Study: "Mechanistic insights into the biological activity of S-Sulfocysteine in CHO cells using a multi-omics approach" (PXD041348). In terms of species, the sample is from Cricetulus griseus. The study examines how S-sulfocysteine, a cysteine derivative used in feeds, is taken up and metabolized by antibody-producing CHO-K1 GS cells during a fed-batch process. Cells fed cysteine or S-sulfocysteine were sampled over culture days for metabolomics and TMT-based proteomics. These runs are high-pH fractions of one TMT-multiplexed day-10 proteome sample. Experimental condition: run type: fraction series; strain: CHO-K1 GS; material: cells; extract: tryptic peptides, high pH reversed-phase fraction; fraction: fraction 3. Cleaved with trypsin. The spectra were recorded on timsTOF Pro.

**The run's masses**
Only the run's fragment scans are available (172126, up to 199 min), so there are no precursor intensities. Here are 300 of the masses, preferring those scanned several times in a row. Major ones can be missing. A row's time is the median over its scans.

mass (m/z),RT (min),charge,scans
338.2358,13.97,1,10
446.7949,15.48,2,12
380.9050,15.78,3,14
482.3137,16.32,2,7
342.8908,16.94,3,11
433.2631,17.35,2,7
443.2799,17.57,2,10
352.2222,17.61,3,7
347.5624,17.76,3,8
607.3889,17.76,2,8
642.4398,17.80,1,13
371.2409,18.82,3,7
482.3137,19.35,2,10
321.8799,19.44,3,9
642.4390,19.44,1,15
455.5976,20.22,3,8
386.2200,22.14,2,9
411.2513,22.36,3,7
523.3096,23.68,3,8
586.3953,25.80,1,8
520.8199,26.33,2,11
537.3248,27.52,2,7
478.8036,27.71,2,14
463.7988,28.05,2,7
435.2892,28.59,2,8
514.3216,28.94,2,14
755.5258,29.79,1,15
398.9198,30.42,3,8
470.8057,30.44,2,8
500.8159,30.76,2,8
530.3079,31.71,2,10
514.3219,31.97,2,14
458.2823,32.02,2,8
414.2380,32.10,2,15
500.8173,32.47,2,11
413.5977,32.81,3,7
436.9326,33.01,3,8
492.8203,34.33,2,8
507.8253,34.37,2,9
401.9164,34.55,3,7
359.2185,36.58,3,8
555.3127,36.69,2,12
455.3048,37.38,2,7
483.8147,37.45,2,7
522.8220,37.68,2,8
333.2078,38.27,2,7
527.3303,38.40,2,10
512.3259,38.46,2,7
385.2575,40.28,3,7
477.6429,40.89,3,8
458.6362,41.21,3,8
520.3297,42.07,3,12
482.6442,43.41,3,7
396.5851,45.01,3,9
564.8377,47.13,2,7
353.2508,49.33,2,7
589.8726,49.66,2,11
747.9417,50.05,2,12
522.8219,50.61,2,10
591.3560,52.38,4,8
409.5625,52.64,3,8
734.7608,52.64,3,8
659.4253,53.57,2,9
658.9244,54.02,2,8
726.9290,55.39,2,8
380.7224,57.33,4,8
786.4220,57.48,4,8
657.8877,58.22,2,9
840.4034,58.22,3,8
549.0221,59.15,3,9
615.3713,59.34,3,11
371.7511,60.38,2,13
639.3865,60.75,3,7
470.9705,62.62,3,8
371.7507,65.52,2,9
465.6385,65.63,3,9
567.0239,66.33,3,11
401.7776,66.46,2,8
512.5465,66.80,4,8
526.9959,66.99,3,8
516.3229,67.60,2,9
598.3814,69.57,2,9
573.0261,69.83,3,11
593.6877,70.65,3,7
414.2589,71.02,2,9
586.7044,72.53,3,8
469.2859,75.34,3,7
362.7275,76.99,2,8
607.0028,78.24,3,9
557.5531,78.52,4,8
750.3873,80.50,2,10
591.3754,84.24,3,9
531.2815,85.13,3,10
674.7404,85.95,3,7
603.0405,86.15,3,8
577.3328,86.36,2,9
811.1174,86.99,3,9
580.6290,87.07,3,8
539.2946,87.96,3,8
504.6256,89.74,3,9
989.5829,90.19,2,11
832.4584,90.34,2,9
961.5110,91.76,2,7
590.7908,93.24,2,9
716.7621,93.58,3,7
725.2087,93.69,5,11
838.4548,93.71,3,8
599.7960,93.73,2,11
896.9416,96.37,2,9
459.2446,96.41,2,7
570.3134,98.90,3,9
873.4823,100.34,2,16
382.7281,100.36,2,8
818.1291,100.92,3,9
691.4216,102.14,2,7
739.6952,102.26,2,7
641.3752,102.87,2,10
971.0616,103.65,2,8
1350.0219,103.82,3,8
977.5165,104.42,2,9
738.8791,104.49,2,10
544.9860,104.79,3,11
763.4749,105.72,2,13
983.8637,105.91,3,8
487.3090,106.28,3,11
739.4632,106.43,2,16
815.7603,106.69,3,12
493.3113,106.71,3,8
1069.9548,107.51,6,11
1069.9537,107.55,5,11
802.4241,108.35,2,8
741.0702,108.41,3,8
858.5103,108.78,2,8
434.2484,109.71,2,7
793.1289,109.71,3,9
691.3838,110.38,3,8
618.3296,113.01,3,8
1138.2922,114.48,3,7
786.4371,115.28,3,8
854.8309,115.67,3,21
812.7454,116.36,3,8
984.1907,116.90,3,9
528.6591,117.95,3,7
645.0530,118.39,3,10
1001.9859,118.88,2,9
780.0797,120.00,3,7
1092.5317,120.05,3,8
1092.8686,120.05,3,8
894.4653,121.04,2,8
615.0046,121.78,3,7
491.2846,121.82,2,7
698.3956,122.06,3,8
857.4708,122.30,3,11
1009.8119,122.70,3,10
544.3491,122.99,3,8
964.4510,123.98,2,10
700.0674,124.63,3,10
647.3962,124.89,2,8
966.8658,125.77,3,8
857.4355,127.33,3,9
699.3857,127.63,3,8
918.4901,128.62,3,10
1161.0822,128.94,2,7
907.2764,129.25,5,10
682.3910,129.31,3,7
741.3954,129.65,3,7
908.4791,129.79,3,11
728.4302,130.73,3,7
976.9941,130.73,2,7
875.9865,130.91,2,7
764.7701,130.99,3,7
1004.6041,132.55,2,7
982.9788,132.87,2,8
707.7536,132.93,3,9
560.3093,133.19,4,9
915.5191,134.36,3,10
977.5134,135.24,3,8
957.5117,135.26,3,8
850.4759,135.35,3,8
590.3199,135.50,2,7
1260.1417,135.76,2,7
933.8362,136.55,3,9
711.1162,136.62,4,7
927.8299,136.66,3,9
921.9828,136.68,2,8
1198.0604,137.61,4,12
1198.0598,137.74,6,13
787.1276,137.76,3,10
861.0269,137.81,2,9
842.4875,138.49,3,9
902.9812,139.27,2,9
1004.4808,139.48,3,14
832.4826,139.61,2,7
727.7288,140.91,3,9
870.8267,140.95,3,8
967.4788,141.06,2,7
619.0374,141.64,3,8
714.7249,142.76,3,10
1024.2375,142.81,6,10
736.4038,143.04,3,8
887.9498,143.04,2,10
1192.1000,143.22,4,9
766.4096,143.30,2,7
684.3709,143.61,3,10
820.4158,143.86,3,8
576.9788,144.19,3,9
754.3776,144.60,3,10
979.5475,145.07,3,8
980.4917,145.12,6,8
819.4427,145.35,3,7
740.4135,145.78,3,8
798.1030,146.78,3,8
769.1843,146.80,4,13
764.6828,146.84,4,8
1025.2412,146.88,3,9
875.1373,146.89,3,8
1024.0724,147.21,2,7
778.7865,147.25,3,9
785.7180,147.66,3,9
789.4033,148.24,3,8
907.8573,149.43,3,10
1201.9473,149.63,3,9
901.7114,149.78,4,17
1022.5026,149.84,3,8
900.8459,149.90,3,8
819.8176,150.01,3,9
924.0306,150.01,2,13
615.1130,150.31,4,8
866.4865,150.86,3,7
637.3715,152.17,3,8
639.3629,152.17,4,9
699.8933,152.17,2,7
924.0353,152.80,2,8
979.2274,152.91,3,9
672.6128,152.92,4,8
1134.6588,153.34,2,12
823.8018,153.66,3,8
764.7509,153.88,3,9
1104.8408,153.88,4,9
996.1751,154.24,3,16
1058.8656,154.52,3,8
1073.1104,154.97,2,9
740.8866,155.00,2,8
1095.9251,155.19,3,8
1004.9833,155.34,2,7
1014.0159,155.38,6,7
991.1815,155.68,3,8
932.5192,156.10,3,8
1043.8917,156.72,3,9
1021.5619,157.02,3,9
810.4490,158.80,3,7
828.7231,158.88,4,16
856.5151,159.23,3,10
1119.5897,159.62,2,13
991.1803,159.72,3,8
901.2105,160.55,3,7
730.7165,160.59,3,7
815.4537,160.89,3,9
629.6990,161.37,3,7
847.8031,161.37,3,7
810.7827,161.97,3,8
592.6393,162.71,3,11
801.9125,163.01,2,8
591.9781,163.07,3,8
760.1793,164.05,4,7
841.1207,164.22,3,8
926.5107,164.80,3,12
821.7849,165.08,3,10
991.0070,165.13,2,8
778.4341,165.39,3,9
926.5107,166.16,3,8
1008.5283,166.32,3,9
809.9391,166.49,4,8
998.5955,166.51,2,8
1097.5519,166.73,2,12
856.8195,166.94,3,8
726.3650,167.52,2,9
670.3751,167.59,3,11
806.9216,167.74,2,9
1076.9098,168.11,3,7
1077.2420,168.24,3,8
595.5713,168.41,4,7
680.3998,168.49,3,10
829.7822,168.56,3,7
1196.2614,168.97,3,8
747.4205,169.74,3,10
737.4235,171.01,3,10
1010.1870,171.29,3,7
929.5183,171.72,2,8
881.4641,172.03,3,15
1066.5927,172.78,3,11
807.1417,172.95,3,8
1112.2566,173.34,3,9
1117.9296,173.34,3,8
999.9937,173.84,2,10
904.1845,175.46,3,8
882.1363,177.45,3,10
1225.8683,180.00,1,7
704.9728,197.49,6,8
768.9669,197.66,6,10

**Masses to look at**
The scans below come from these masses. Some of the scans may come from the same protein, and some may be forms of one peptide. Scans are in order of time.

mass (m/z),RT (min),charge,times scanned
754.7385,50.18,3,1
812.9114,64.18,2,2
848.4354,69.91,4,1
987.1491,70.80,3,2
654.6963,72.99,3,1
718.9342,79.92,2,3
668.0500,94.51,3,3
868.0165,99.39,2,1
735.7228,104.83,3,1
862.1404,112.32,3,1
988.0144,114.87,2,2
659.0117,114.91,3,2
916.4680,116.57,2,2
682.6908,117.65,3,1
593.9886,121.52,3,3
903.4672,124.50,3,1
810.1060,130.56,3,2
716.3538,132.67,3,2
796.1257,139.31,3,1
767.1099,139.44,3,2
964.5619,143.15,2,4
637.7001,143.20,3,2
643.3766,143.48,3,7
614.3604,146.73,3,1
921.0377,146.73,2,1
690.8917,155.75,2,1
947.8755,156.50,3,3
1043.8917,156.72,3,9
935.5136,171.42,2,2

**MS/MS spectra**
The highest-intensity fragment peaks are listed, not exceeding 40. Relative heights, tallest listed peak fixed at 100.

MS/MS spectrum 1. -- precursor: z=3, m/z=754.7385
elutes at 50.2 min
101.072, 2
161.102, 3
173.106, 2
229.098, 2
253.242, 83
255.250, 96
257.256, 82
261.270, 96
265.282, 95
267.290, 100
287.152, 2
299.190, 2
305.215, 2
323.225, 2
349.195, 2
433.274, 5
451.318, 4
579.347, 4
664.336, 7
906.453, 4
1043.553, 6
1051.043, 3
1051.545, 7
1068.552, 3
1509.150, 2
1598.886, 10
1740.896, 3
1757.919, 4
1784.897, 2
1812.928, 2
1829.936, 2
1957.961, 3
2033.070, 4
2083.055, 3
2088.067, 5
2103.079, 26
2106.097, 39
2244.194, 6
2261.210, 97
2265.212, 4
Proposed sequence: [+304.2071]-QAC[+57.0215]PTQDC[+57.0215]NK[+304.2071]K[+304.2071]
Probability correct: 40%
Alternatives: none close
From: Replication protein A subunit (Rpa1, A0A8C2LNG9), if the peptide is right
Annotation: {"imm Q": 101.072, "intact tag": 305.215, "b1": 433.274, "y1": 451.318, "y4(2+)": 579.347, "b3": 664.336, "b10(2+)": 906.453, "y8": 1598.886, "y9-H2O": 1740.896, "y10-NH3": 1812.928, "y10": 1829.936}

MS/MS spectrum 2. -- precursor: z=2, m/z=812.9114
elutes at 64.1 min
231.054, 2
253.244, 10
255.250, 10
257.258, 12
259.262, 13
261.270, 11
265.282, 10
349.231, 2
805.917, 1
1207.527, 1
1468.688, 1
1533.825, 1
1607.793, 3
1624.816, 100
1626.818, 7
Proposed sequence: [+304.2071]-LASNC[+57.0215]VC[+57.0215]QVNR
Probability correct: 60%
Alternatives: none close
From: Replication protein A subunit (Rpa1, A0A8C2LNG9), if the peptide is right
Annotation: {"y10": 1207.527, "p": 1624.816}

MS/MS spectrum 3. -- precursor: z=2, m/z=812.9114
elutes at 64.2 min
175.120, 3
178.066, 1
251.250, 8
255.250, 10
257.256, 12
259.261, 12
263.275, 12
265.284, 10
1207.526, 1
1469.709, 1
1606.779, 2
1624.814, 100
Proposed sequence: [+304.2071]-LASNC[+57.0215]VC[+57.0215]QVNR
Probability correct: 60%
Alternatives: none close
From: Replication protein A subunit (Rpa1, A0A8C2LNG9), if the peptide is right
Annotation: {"y1": 175.120, "y10": 1207.526, "p": 1624.814}

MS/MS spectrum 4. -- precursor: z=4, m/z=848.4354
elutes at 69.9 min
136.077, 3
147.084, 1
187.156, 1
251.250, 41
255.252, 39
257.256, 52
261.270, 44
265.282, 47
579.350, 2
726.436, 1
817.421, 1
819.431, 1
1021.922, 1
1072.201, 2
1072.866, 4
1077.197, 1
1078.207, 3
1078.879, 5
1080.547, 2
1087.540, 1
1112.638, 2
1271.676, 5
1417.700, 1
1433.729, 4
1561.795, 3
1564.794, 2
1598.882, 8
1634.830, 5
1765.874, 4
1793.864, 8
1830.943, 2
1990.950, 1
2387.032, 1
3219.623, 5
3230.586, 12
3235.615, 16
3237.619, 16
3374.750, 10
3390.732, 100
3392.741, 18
Proposed sequence: [+304.2071]-K[+304.2071]EN[-17.0265]C[+57.0215]M[+15.9949]YQAC[+57.0215]PTQDC[+57.0215]NK[+304.2071]K[+304.2071]
Probability correct: 25%
Alternatives: [+304.2071]-K[+304.2071]ENC[+57.0215]M[+15.9949]YQ[-17.0265]AC[+57.0215]PTQDC[+57.0215]NK[+304.2071]K[+304.2071] [15%]
Localization is not certain.
From: Replication protein A subunit (Rpa1, A0A8C2LNG9), if the peptide is right
Annotation (first sequence): {"imm Y": 136.077, "y4(2+)": 579.350, "b6": 1433.729, "y8": 1598.882, "b11": 1990.950}

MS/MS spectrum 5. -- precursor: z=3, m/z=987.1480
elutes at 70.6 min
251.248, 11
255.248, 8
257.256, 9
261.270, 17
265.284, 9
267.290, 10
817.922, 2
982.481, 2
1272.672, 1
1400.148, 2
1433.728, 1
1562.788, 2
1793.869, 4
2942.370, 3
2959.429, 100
Proposed sequence: [+304.2071]-K[+304.2071]ENC[+57.0215]MYQAC[+57.0215]PTQDC[+57.0215]NK[+304.2071]
Probability correct: 60%
Alternatives: none close
From: Replication protein A subunit (Rpa1, A0A8C2LNG9), if the peptide is right
Annotation: {"b7": 1562.788, "b9": 1793.869, "p": 2959.429}

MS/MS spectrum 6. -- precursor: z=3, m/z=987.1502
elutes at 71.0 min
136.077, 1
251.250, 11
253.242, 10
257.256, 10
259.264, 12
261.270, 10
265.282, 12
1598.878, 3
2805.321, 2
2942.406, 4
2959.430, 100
Proposed sequence: [+304.2071]-ENC[+57.0215]MYQAC[+57.0215]PTQDC[+57.0215]NK[+304.2071]K[+304.2071]
Probability correct: 60%
Alternatives: none close
From: Replication protein A subunit (Rpa1, A0A8C2LNG9), if the peptide is right
Annotation: {"imm Y": 136.077, "y8": 1598.878, "p": 2959.430}

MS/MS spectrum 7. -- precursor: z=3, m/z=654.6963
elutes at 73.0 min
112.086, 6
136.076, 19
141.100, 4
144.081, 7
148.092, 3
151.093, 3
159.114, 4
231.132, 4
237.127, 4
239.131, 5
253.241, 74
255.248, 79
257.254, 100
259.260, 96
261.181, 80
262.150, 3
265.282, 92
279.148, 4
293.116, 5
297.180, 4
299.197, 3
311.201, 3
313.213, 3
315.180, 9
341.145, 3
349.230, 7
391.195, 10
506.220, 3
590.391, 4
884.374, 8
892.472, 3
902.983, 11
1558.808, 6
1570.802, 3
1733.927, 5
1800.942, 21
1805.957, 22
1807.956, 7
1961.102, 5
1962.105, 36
Proposed sequence: [+304.2071]-VK[+304.2071]LETYNDESR
Probability correct: 90%
Alternatives: none close
From: Replication protein A subunit (Rpa1, A0A8C2LNG9)
Annotation: {"imm R-NH3": 112.086, "imm Y": 136.076, "y2": 262.150, "y3": 391.195, "y4": 506.220, "b5(2+)": 590.391, "y7": 884.374, "y10": 1558.808}

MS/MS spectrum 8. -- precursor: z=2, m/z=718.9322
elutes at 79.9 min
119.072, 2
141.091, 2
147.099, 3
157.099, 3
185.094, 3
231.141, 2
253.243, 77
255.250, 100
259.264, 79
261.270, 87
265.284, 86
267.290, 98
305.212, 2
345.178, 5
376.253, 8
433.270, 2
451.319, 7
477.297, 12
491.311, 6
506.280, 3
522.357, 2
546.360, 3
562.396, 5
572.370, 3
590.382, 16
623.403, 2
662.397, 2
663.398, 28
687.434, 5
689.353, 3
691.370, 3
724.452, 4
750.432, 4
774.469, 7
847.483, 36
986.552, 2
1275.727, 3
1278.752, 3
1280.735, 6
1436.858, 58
Proposed sequence: [+304.2071]-ATLPSPDK[+304.2071]
Probability correct: 99%
Alternatives: none close
From: Ubiquitin-like modifier-activating enzyme 1 (Uba1, G3IBG3)
Annotation: {"intact tag": 305.212, "b1": 376.253, "y1": 451.319, "b2": 477.297, "b3-H2O": 572.370, "b3": 590.382, "y3": 663.398, "b4": 687.434, "y4": 750.432, "b5": 774.469, "y5": 847.483, "b7": 986.552, "p": 1436.858}

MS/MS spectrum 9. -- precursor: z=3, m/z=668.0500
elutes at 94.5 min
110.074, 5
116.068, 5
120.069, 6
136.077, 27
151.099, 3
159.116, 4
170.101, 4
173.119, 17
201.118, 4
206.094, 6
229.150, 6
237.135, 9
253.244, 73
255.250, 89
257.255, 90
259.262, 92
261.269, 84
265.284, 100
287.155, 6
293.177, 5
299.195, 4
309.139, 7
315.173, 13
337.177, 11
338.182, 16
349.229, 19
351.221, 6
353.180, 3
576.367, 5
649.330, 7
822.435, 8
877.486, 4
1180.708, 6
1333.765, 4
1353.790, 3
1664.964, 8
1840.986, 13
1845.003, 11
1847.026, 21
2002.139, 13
Proposed sequence: [+304.2071]-ATVMDVK[+304.2071]PVDYR
Probability correct: 90%
Alternatives: none close
From: Replication protein A subunit (Rpa1, A0A8C2LNG9)
Annotation: {"imm Y": 136.077, "y2": 338.182, "b3": 576.367, "y5": 649.330, "b5": 822.435, "y7": 1180.708, "b10": 1664.964, "p": 2002.139}

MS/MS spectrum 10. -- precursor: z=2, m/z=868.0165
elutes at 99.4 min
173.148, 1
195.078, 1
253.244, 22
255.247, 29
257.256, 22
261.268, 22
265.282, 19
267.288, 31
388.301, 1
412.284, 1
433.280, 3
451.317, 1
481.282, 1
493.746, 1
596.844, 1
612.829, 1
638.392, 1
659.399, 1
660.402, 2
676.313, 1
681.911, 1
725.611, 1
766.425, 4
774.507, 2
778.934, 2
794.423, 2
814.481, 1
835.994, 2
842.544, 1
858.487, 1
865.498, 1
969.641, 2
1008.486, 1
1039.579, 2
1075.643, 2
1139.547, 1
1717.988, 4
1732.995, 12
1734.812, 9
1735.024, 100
Proposed sequence: [+304.2071]-QLNPLVEGEK[+304.2071]
Probability correct: 75%
Alternatives: none close
From: Replication protein A subunit (Rpa1, A0A8C2LNG9), if the peptide is right
Annotation: {"b1": 433.280, "y1": 451.317, "y6-NH3(2+)": 481.282, "b3": 660.402, "y4": 766.425, "y5": 865.498, "y7": 1075.643, "p": 1735.024}

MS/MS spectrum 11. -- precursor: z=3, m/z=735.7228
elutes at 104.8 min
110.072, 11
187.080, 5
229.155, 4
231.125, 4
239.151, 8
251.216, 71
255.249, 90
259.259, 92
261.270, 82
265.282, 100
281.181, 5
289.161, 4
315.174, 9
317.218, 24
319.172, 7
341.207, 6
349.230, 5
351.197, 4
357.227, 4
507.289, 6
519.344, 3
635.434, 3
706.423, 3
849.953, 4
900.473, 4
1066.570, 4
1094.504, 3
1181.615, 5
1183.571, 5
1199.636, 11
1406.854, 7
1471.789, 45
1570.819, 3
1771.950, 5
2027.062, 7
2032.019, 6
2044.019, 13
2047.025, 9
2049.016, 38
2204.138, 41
Proposed sequence: [+304.2071]-TLWGEDADK[+304.2071]FDGSR
Probability correct: 50%
Alternatives: none close
From: Replication protein A subunit (Rpa1, A0A8C2LNG9), if the peptide is right
Annotation: {"y3": 319.172, "y6(2+)": 507.289, "b2": 519.344, "y8-H2O": 1181.615, "y8": 1199.636, "b10": 1771.950}

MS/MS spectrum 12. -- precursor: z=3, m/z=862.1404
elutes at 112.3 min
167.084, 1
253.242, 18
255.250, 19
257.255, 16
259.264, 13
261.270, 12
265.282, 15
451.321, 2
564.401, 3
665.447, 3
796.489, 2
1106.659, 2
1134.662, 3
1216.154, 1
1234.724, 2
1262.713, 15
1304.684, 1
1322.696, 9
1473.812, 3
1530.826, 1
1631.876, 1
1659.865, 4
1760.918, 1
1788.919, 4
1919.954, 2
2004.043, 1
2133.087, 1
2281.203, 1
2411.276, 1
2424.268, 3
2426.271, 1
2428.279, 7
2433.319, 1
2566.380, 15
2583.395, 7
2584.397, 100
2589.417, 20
Proposed sequence: [+304.2071]-RFEVQGLQPNGEEMTLK[+304.2071]
Probability correct: 99%
Alternatives: none close
From: Ubiquitin-like modifier-activating enzyme 1 (Uba1, G3IBG3)
Annotation: {"y1": 451.321, "y2": 564.401, "y3": 665.447, "y4": 796.489, "a7": 1106.659, "b7": 1134.662, "a8": 1234.724, "b8": 1262.713, "y9-H2O": 1304.684, "y9": 1322.696, "b10": 1473.812, "b11": 1530.826, "a12": 1631.876, "b12": 1659.865, "a13": 1760.918, "b13": 1788.919, "b14": 1919.954, "p": 2584.397}

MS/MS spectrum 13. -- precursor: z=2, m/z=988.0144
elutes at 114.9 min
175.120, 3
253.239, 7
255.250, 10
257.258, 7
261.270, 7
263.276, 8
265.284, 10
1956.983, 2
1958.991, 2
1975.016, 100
Proposed sequence: [+304.2071]-NLFAQTYGLTGSQDR
Probability correct: 60%
Alternatives: none close
From: Ubiquitin-like modifier-activating enzyme 1 (Uba1, G3IBG3), if the peptide is right
Annotation: {"y1": 175.120, "p": 1975.016}

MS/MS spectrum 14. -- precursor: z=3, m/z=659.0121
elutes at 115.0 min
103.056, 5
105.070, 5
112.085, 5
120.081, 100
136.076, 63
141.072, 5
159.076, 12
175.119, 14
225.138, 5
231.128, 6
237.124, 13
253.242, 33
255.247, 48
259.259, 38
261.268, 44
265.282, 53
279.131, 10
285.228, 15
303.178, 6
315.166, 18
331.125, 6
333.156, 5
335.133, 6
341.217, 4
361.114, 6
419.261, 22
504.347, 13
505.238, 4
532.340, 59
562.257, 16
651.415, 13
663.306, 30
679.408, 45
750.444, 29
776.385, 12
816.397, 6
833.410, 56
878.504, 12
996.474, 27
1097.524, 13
Proposed sequence: [+304.2071]-NLFAQTYGLTGSQDR
Probability correct: 99%
Alternatives: none close
From: Ubiquitin-like modifier-activating enzyme 1 (Uba1, G3IBG3)
Annotation: {"imm F": 120.081, "imm Y": 136.076, "internal-TG": 159.076, "y1": 175.119, "internal-SQD": 331.125, "b1": 419.261, "a2": 504.347, "y4": 505.238, "b2": 532.340, "y5": 562.257, "a3": 651.415, "y6": 663.306, "b3": 679.408, "b4": 750.444, "y7": 776.385, "y8": 833.410, "b5": 878.504, "y9": 996.474, "y10": 1097.524}

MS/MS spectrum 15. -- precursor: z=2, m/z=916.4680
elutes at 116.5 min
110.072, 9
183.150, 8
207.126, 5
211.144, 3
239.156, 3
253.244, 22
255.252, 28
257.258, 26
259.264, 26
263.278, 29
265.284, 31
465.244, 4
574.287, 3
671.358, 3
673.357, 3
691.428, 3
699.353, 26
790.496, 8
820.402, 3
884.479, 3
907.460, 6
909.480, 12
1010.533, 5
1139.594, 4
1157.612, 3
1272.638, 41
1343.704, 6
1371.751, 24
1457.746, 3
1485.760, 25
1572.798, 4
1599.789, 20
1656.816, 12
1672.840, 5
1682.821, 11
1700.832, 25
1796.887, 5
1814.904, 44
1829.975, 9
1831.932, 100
Proposed sequence: [+304.2071]-C[+57.0215]PHPLTFDVNNTL
Probability correct: 99%
Alternatives: none close
From: Ubiquitin-like modifier-activating enzyme 1 (Uba1, G3IBG3)
Annotation: {"imm H": 110.072, "b1": 465.244, "internal-PLTFD": 574.287, "a3": 671.358, "internal-PLTFDV": 673.357, "b3": 699.353, "p-H2O(2+)": 907.460, "b5": 909.480, "b6": 1010.533, "b7-H2O": 1139.594, "b7": 1157.612, "b8": 1272.638, "a10": 1457.746, "b10": 1485.760, "b11": 1599.789, "a12": 1672.840, "b12-H2O": 1682.821, "b12": 1700.832, "p": 1831.932}

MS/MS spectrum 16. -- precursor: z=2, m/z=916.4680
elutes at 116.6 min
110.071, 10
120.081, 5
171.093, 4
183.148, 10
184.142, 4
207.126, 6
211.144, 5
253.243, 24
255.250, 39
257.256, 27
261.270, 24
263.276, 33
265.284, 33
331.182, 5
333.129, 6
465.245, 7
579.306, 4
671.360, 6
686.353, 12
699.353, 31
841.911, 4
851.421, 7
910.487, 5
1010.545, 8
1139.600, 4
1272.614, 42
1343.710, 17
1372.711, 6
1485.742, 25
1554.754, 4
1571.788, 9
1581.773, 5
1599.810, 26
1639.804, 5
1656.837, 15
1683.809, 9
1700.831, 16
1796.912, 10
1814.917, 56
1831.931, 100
The same precursor as scan 15 and at about the same time. Recurring here: that scan's b1, b3, b6, b10 and b12.
Proposed sequence: [+304.2071]-C[+57.0215]PHPLTFDVNNTL
Probability correct: 99%
Alternatives: none close
From: Ubiquitin-like modifier-activating enzyme 1 (Uba1, G3IBG3)
Annotation: {"imm H": 110.071, "imm F": 120.081, "b1": 465.245, "b7(2+)": 579.306, "a3": 671.360, "b9(2+)": 686.353, "b3": 699.353, "b12-H2O(2+)": 841.911, "b6": 1010.545, "b7-H2O": 1139.600, "b10": 1485.742, "b11-H2O": 1581.773, "b12-NH3": 1683.809, "b12": 1700.831, "p": 1831.931}

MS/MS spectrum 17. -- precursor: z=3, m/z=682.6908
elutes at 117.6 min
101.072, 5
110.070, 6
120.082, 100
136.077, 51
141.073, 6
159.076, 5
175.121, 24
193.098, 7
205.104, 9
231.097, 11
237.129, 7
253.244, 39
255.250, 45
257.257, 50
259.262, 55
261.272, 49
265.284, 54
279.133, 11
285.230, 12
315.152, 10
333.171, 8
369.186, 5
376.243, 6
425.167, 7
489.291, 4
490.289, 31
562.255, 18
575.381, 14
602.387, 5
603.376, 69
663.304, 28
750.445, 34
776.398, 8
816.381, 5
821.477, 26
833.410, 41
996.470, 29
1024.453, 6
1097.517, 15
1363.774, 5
Compared with scan 14, this peptide measures about 71.04 Da heavier. The peaks in common include that scan's y1, y5, y6, y8, y9 and y10. Shifted by that mass: scan 14's b1 to 490.289 (b2 here), b2 to 603.376 (b3 here), b3 to 750.445 (b4 here), b4 to 821.477 (b5 here).
Proposed sequence: [+304.2071]-ANLFAQTYGLTGSQDR
Probability correct: 99%
Alternatives: none close
From: Ubiquitin-like modifier-activating enzyme 1 (Uba1, G3IBG3)
Annotation: {"imm Q": 101.072, "imm F": 120.082, "imm Y": 136.077, "internal-TG": 159.076, "y1": 175.121, "b2": 490.289, "y5": 562.255, "a3": 575.381, "b3": 603.376, "y6": 663.304, "b4": 750.445, "y8-NH3": 816.381, "b5": 821.477, "y8": 833.410, "y9": 996.470, "y10": 1097.517}

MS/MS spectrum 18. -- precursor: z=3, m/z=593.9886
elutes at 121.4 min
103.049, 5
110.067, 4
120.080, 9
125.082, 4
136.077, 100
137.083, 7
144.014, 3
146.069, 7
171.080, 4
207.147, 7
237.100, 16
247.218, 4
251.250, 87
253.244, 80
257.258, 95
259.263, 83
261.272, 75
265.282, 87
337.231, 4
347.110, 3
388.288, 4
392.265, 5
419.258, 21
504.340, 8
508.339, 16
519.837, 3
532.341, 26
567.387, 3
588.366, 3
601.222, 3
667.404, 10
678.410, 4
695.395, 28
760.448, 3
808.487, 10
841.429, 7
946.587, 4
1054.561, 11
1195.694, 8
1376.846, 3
Proposed sequence: [+304.2071]-NIYLMDMSGK[+304.2071]
Probability correct: 99%
Alternatives: none close
From: Replication protein A subunit (Rpa1, A0A8C2LNG9)
Annotation: {"imm Y": 136.077, "b1": 419.258, "a2": 504.340, "y2": 508.339, "b2": 532.341, "a3": 667.404, "b3": 695.395, "b4": 808.487, "y5": 841.429, "b6": 1054.561}

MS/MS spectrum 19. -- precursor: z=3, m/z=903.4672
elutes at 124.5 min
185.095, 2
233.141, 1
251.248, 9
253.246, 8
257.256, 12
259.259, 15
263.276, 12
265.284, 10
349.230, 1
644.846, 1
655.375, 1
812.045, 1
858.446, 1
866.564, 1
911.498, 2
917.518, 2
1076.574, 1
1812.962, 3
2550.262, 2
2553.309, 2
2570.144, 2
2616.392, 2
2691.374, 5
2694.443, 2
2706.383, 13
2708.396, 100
Proposed sequence: [+304.2071]-EK[+304.2071]NEQAFEEVFQNANFR
Probability correct: 60%
Alternatives: none close
From: Replication protein A subunit (Rpa1, A0A8C2LNG9), if the peptide is right
Annotation: {"b2": 866.564, "b10": 1812.962, "p": 2708.396}

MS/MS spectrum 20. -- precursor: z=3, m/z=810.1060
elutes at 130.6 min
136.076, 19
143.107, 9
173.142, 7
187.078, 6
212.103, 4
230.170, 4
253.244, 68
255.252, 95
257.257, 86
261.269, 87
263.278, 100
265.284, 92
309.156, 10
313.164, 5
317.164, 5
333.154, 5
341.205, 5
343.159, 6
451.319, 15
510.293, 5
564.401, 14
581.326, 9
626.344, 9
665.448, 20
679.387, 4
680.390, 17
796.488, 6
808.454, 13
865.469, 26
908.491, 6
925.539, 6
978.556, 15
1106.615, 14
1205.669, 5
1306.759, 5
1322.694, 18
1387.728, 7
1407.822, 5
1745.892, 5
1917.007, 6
Compared with scan 12, the neutral mass is about 156.10 Da lighter. Shared peaks include scan 12's y1, y2, y3, y4 and y9. Moved by the same mass: that scan's b7 to 978.556 (b6 here), b8 to 1106.615 (b7 here).
Proposed sequence: [+304.2071]-FEVQGLQPNGEEMTLK[+304.2071]
Probability correct: 99%
Alternatives: none close
From: Ubiquitin-like modifier-activating enzyme 1 (Uba1, G3IBG3)
Annotation: {"y1": 451.319, "y2": 564.401, "b2": 581.326, "y3": 665.448, "b3": 680.390, "y4": 796.488, "b4": 808.454, "b5": 865.469, "y5-NH3": 908.491, "y5": 925.539, "b6": 978.556, "b7": 1106.615, "y9": 1322.694}

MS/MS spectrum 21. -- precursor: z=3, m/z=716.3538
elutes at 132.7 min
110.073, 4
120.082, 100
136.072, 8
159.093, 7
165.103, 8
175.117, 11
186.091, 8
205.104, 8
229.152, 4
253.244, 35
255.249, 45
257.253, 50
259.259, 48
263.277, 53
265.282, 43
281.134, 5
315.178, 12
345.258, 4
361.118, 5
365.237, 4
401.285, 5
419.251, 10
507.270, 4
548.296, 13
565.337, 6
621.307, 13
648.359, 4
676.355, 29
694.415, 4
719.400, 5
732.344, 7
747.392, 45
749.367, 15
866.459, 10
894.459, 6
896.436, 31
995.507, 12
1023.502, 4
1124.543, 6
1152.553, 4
Proposed sequence: [+304.2071]-NEQAFEEVFQNANFR
Probability correct: 99%
Alternatives: none close
From: Replication protein A subunit (Rpa1, A0A8C2LNG9)
Annotation: {"imm F": 120.082, "y1": 175.117, "b1": 419.251, "y4": 507.270, "b2": 548.296, "y5": 621.307, "a3": 648.359, "b3": 676.355, "a4": 719.400, "y6-NH3": 732.344, "b4": 747.392, "y6": 749.367, "a5": 866.459, "b5": 894.459, "y7": 896.436, "y8": 995.507, "b6": 1023.502, "y9": 1124.543, "b7": 1152.553}

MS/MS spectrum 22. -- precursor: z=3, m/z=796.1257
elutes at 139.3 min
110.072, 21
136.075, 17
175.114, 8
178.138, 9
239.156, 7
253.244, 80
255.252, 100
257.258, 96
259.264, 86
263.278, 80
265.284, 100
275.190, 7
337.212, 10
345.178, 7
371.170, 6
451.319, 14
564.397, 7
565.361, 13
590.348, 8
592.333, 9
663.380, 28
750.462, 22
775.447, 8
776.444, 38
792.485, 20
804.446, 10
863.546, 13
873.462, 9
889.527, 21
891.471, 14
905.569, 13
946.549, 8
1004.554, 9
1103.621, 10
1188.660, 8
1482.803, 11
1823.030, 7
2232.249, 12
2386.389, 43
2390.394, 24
Proposed sequence: [+304.2071]-SAEAILGQNTAYLGELK[+304.2071]
Probability correct: 90%
Alternatives: none close
From: Replication protein A subunit (Rpa1, A0A8C2LNG9)
Annotation: {"imm Y": 136.075, "y1": 451.319, "y2": 564.397, "b3": 592.333, "y4": 750.462, "b5": 776.444, "y5": 863.546, "b6": 889.527, "b7": 946.549, "b9": 1188.660}

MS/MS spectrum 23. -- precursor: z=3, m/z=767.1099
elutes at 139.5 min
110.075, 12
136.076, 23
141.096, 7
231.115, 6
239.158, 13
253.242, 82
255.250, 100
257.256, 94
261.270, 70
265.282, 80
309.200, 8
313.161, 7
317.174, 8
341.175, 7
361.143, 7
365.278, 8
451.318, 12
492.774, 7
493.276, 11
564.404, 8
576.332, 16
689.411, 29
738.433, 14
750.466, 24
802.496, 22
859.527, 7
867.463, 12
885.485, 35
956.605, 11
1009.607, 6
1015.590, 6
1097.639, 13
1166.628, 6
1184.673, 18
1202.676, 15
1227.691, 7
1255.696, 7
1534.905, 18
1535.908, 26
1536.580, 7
Against scan 22, the neutral mass is about 87.05 Da lighter. Shared peaks include that scan's y1, y2 and y4. Shifted by that mass: scan 22's b5 to 689.411 (b4 here), b6 to 802.496 (b5 here).
Proposed sequence: [+304.2071]-AEAILGQNTAYLGELK[+304.2071]
Probability correct: 99%
Alternatives: none close
From: Replication protein A subunit (Rpa1, A0A8C2LNG9)
Annotation: {"imm Y": 136.076, "y1": 451.318, "y2": 564.404, "b3": 576.332, "b4": 689.411, "y4": 750.466, "b5": 802.496, "b6": 859.527, "y6-NH3": 1009.607, "y7": 1097.639, "b9-H2O": 1184.673, "b9": 1202.676, "b10-H2O": 1255.696}

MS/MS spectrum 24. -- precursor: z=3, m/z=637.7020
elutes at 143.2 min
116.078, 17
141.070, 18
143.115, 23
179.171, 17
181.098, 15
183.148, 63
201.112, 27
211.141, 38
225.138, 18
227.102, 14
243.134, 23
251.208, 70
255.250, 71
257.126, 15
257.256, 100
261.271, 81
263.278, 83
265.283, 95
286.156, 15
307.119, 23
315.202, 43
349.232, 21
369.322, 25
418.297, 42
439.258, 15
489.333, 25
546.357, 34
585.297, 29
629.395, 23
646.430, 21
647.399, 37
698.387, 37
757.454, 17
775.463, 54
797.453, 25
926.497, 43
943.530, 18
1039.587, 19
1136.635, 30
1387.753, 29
Proposed sequence: [+304.2071]-LAGTQPLEVLEAVQ[-17.0265]R
Probability correct: 65%
Alternatives: none close
From: Ubiquitin-like modifier-activating enzyme 1 (Uba1, G3IBG3), if the peptide is right
Annotation: {"y2": 286.156, "b1": 418.297, "internal-PLEV": 439.258, "b2": 489.333, "b3": 546.357, "y5": 585.297, "b4-H2O": 629.395, "b4": 647.399, "y6": 698.387, "b5-H2O": 757.454, "b5": 775.463, "y7": 797.453, "y8": 926.497, "y9": 1039.587, "y10": 1136.635}

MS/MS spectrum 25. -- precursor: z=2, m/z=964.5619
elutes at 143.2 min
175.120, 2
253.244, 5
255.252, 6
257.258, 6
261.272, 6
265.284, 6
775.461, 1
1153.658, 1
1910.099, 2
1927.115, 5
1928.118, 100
Proposed sequence: [+304.2071]-LAGTQPLEVLEAVQR
Probability correct: 60%
Alternatives: none close
From: Ubiquitin-like modifier-activating enzyme 1 (Uba1, G3IBG3), if the peptide is right
Annotation: {"y1": 175.120, "b5": 775.461, "y10": 1153.658, "p": 1928.118}

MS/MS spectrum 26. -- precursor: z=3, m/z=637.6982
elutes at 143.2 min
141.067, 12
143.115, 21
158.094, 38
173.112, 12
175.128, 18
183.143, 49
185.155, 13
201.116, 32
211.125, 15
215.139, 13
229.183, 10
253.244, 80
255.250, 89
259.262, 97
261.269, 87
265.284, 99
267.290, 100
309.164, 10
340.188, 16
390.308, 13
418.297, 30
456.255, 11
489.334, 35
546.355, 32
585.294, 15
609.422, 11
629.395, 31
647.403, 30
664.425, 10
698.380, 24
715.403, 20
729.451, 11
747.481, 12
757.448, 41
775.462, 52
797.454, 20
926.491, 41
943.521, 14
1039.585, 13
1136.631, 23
Proposed sequence: not identified

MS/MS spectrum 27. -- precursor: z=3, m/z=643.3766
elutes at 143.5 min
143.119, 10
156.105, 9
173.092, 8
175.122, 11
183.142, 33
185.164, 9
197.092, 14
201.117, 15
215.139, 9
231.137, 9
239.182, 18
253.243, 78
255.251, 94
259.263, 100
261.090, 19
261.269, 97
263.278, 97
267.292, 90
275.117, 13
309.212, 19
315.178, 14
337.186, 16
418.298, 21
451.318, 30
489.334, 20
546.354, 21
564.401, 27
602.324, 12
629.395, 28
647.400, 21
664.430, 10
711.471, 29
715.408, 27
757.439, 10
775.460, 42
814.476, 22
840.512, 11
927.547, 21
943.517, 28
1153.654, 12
Proposed sequence: [+304.2071]-LAGTQPLEVLEAVQR
Probability correct: 99%
Alternatives: none close
From: Ubiquitin-like modifier-activating enzyme 1 (Uba1, G3IBG3)
Annotation: {"b1": 418.298, "b2": 489.334, "b3": 546.354, "y5": 602.324, "b4-H2O": 629.395, "b4": 647.400, "y6": 715.408, "b5": 775.460, "y7": 814.476, "y8": 943.517, "y10": 1153.654}

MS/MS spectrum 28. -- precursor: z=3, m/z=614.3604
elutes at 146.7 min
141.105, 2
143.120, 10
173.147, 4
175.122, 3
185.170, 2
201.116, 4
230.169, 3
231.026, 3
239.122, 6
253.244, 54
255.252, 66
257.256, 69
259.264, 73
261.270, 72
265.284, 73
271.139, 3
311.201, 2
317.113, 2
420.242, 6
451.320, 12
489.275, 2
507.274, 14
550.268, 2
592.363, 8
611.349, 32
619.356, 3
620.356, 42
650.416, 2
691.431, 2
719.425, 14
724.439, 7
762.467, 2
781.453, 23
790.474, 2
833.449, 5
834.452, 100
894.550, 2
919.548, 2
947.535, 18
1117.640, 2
Proposed sequence: [+304.2071]-DSLVDIIGIC[+57.0215]K[+304.2071]
Probability correct: 99%
Alternatives: none close
From: Replication protein A subunit (Rpa1, A0A8C2LNG9)
Annotation: {"b1": 420.242, "y1": 451.320, "b2": 507.274, "a3": 592.363, "y2": 611.349, "b3": 620.356, "a4": 691.431, "b4": 719.425, "y3": 724.439, "y4": 781.453, "b5": 834.452, "b6": 947.535, "b8": 1117.640}

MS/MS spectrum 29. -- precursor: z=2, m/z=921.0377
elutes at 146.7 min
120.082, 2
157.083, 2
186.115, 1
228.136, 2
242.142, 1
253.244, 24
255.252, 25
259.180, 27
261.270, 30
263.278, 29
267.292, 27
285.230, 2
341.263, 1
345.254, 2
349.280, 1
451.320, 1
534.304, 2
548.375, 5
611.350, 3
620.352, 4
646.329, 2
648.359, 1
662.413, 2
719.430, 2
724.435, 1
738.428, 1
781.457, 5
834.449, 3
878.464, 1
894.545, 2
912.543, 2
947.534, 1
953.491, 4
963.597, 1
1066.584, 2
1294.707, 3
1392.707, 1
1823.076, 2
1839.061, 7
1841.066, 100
The same neutral mass as scan 28, in a different charge state and at about the same time. Recurring here: scan 28's b3, b4, b5, b6, y1, y2, y3 and y4.
Proposed sequence: [+304.2071]-DSLVDIIGIC[+57.0215]K[+304.2071]
Probability correct: 90%
Alternatives: none close
From: Replication protein A subunit (Rpa1, A0A8C2LNG9)
Annotation: {"y1": 451.320, "y2": 611.350, "b3": 620.352, "b4": 719.430, "y3": 724.435, "y4": 781.457, "b5": 834.449, "y5": 894.545, "p-NH3(2+)": 912.543, "b6": 947.534, "p": 1841.066}

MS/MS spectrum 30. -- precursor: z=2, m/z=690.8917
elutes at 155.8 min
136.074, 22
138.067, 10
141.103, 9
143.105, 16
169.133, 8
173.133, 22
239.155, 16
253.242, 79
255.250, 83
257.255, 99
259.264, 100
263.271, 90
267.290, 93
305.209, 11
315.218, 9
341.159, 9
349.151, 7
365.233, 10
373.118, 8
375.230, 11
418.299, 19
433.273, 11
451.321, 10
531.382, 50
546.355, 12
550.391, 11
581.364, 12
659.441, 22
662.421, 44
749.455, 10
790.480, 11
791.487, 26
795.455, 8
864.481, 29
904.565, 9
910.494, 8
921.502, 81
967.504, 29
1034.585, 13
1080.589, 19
Proposed sequence: [+304.2071]-LLMSDGLNTL
Probability correct: 99%
Alternatives: none close
From: Replication protein A subunit (Rpa1, A0A8C2LNG9)
Annotation: {"b1": 418.299, "b2": 531.382, "b3": 662.421, "b4": 749.455, "b5": 864.481, "b6": 921.502, "b7": 1034.585}

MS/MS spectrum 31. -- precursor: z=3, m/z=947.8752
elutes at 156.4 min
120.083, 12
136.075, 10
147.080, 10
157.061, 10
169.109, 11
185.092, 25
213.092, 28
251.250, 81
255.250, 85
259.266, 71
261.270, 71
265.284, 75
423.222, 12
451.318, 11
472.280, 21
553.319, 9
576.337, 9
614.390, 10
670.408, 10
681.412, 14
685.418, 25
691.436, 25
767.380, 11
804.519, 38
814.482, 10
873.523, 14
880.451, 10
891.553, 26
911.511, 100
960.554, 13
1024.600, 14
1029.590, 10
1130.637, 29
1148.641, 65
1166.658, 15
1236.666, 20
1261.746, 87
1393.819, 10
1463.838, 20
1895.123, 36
Proposed sequence: [+304.2071]-SLSVLSSSTIIVNPDIPEAYK[+304.2071]
Probability correct: 99%
Alternatives: none close
From: Replication protein A subunit (Rpa1, A0A8C2LNG9)
Annotation: {"imm Y": 136.075, "internal-PDIP": 423.222, "y1": 451.318, "y2": 614.390, "y3": 685.418, "b4": 691.436, "b5": 804.519, "b6-H2O": 873.523, "b6": 891.553, "y5": 911.511, "b7-H2O": 960.554, "y6": 1024.600, "b9-H2O": 1148.641, "b9": 1166.658, "y8": 1236.666, "b10-H2O": 1261.746}

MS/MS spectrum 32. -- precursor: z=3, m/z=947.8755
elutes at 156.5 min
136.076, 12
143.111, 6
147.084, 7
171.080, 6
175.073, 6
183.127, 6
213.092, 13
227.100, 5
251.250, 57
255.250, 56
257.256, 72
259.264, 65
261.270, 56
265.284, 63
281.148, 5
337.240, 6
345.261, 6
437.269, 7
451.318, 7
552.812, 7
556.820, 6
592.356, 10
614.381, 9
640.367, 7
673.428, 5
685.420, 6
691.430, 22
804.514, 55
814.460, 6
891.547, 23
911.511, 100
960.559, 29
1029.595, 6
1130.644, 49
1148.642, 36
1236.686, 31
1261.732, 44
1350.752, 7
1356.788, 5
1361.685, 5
The same precursor as scan 31 and at about the same time. The peaks in common include scan 31's b4, b5, b6, y1, y2, y3, y5 and y8.
Proposed sequence: [+304.2071]-SLSVLSSSTIIVNPDIPEAYK[+304.2071]
Probability correct: 99%
Alternatives: none close
From: Replication protein A subunit (Rpa1, A0A8C2LNG9)
Annotation: {"imm Y": 136.076, "internal-PE": 227.100, "y1": 451.318, "b3": 592.356, "y2": 614.381, "y3": 685.420, "b4": 691.430, "b5": 804.514, "y4": 814.460, "b6": 891.547, "y5": 911.511, "b7-H2O": 960.559, "b9-H2O": 1148.642, "y8": 1236.686, "b10-H2O": 1261.732}

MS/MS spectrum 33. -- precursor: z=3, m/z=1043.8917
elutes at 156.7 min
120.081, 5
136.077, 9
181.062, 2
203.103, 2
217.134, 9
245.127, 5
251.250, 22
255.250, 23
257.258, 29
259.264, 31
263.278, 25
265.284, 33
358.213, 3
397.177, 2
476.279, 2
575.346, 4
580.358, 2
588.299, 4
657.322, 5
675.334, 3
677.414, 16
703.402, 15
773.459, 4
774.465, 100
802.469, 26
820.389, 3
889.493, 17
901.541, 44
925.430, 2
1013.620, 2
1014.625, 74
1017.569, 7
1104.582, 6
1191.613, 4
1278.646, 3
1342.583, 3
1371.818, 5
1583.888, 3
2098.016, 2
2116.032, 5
Proposed sequence: [+304.2071]-GNVQVVIPFLTESYSSSQDPPEK[+304.2071]
Probability correct: 99%
Alternatives: none close
From: Ubiquitin-like modifier-activating enzyme 1 (Uba1, G3IBG3)
Annotation: {"imm F": 120.081, "imm Y": 136.077, "internal-PF-CO": 217.134, "internal-PF": 245.127, "internal-IPF": 358.213, "b2": 476.279, "b3": 575.346, "y2": 580.358, "internal-PFLTE": 588.299, "internal-PFLTES": 675.334, "y3": 677.414, "b4": 703.402, "y4": 774.465, "b5": 802.469, "y12-H2O(2+)": 820.389, "y5": 889.493, "b6": 901.541, "b7": 1014.625, "y7": 1104.582, "y8": 1191.613, "y9": 1278.646, "b10": 1371.818, "y16-H2O": 2098.016, "y16": 2116.032}

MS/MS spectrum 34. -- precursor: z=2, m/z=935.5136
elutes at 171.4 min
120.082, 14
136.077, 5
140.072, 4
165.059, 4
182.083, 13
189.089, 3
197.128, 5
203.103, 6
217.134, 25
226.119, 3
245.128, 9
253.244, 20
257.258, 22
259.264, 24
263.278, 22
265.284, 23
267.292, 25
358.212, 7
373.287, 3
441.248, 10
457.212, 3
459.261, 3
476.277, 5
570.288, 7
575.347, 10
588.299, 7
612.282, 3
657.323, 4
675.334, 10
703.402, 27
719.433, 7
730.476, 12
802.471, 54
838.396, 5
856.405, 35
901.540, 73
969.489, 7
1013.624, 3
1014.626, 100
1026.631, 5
Compared with scan 33, the neutral mass is about 1259.64 Da lighter. Recurring here: that scan's b2, b3, b4, b5, b6 and b7. Shifted by that mass: that scan's y16 to 856.405 (y7 here).
Proposed sequence: [+304.2071]-GNVQVVIPFLTESY
Probability correct: 99%
Alternatives: none close
From: Ubiquitin-like modifier-activating enzyme 1 (Uba1, G3IBG3)
Annotation: {"imm F": 120.082, "imm Y": 136.077, "y1": 182.083, "internal-PF-CO": 217.134, "internal-PF": 245.128, "internal-IPF": 358.212, "internal-PFLT": 459.261, "b2": 476.277, "b3": 575.347, "internal-PFLTE": 588.299, "y5": 612.282, "internal-PFLTES": 675.334, "b4": 703.402, "b5": 802.471, "y7-H2O": 838.396, "y7": 856.405, "b6": 901.540, "y8": 969.489, "b7": 1014.626}

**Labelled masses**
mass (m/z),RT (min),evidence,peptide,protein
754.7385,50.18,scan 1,[+304.2071]-QAC[+57.0215]PTQDC[+57.0215]NK[+304.2071]K[+304.2071] (only a guess),"Rpa1, if the peptide is right"
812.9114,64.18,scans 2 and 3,[+304.2071]-LASNC[+57.0215]VC[+57.0215]QVNR (uncertain),"Rpa1, if the peptide is right"
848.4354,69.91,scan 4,[+304.2071]-K[+304.2071]EN[-17.0265]C[+57.0215]M[+15.9949]YQAC[+57.0215]PTQDC[+57.0215]NK[+304.2071]K[+304.2071] (only a guess),"Rpa1, if the peptide is right"
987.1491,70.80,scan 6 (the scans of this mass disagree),[+304.2071]-ENC[+57.0215]MYQAC[+57.0215]PTQDC[+57.0215]NK[+304.2071]K[+304.2071] (uncertain),"Rpa1, if the peptide is right"
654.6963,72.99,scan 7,[+304.2071]-VK[+304.2071]LETYNDESR,Rpa1
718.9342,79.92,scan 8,[+304.2071]-ATLPSPDK[+304.2071],Uba1
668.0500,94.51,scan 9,[+304.2071]-ATVMDVK[+304.2071]PVDYR,Rpa1
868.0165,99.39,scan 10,[+304.2071]-QLNPLVEGEK[+304.2071] (uncertain),"Rpa1, if the peptide is right"
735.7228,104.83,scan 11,[+304.2071]-TLWGEDADK[+304.2071]FDGSR (uncertain),"Rpa1, if the peptide is right"
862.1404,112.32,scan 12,[+304.2071]-RFEVQGLQPNGEEMTLK[+304.2071],Uba1
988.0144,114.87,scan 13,[+304.2071]-NLFAQTYGLTGSQDR (uncertain),"Uba1, if the peptide is right"
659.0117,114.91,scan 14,[+304.2071]-NLFAQTYGLTGSQDR,Uba1
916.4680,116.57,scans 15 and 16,[+304.2071]-C[+57.0215]PHPLTFDVNNTL,Uba1
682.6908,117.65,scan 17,[+304.2071]-ANLFAQTYGLTGSQDR,Uba1
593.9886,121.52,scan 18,[+304.2071]-NIYLMDMSGK[+304.2071],Rpa1
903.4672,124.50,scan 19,[+304.2071]-EK[+304.2071]NEQAFEEVFQNANFR (uncertain),"Rpa1, if the peptide is right"
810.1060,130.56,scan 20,[+304.2071]-FEVQGLQPNGEEMTLK[+304.2071],Uba1
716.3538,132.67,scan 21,[+304.2071]-NEQAFEEVFQNANFR,Rpa1
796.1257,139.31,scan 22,[+304.2071]-SAEAILGQNTAYLGELK[+304.2071],Rpa1
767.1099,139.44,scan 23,[+304.2071]-AEAILGQNTAYLGELK[+304.2071],Rpa1
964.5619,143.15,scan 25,[+304.2071]-LAGTQPLEVLEAVQR (uncertain),"Uba1, if the peptide is right"
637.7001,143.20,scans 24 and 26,[+304.2071]-LAGTQPLEVLEAVQ[-17.0265]R (uncertain),"Uba1, if the peptide is right"
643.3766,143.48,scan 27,[+304.2071]-LAGTQPLEVLEAVQR,Uba1
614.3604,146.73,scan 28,[+304.2071]-DSLVDIIGIC[+57.0215]K[+304.2071],Rpa1
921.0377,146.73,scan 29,[+304.2071]-DSLVDIIGIC[+57.0215]K[+304.2071],Rpa1
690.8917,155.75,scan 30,[+304.2071]-LLMSDGLNTL,Rpa1
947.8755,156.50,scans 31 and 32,[+304.2071]-SLSVLSSSTIIVNPDIPEAYK[+304.2071],Rpa1
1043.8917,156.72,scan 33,[+304.2071]-GNVQVVIPFLTESYSSSQDPPEK[+304.2071],Uba1
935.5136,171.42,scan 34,[+304.2071]-GNVQVVIPFLTESY,Uba1

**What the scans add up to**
- Scans 7, 9, 18, 21, 22, 23, 28, 29, 30, 31 and 32: 9 peptides of Replication protein A subunit (Rpa1, A0A8C2LNG9). These scans cover residues 44-53, 319-329, 350-359, 395-415, 540-556, 559-573, 581-591 and 594-605 of its 619 residues. Scans 1, 2, 3, 4, 5, 6, 10, 11 and 19 may belong here too.
- Scans 8, 12, 14, 15, 16, 17, 20, 27, 33 and 34: 9 peptides of Ubiquitin-like modifier-activating enzyme 1 (Uba1, G3IBG3). These scans cover residues 605-627, 679-693, 748-760, 769-784, 831-838 and 957-973 of its 1058 residues. Scans 13, 24 and 25 may belong here too.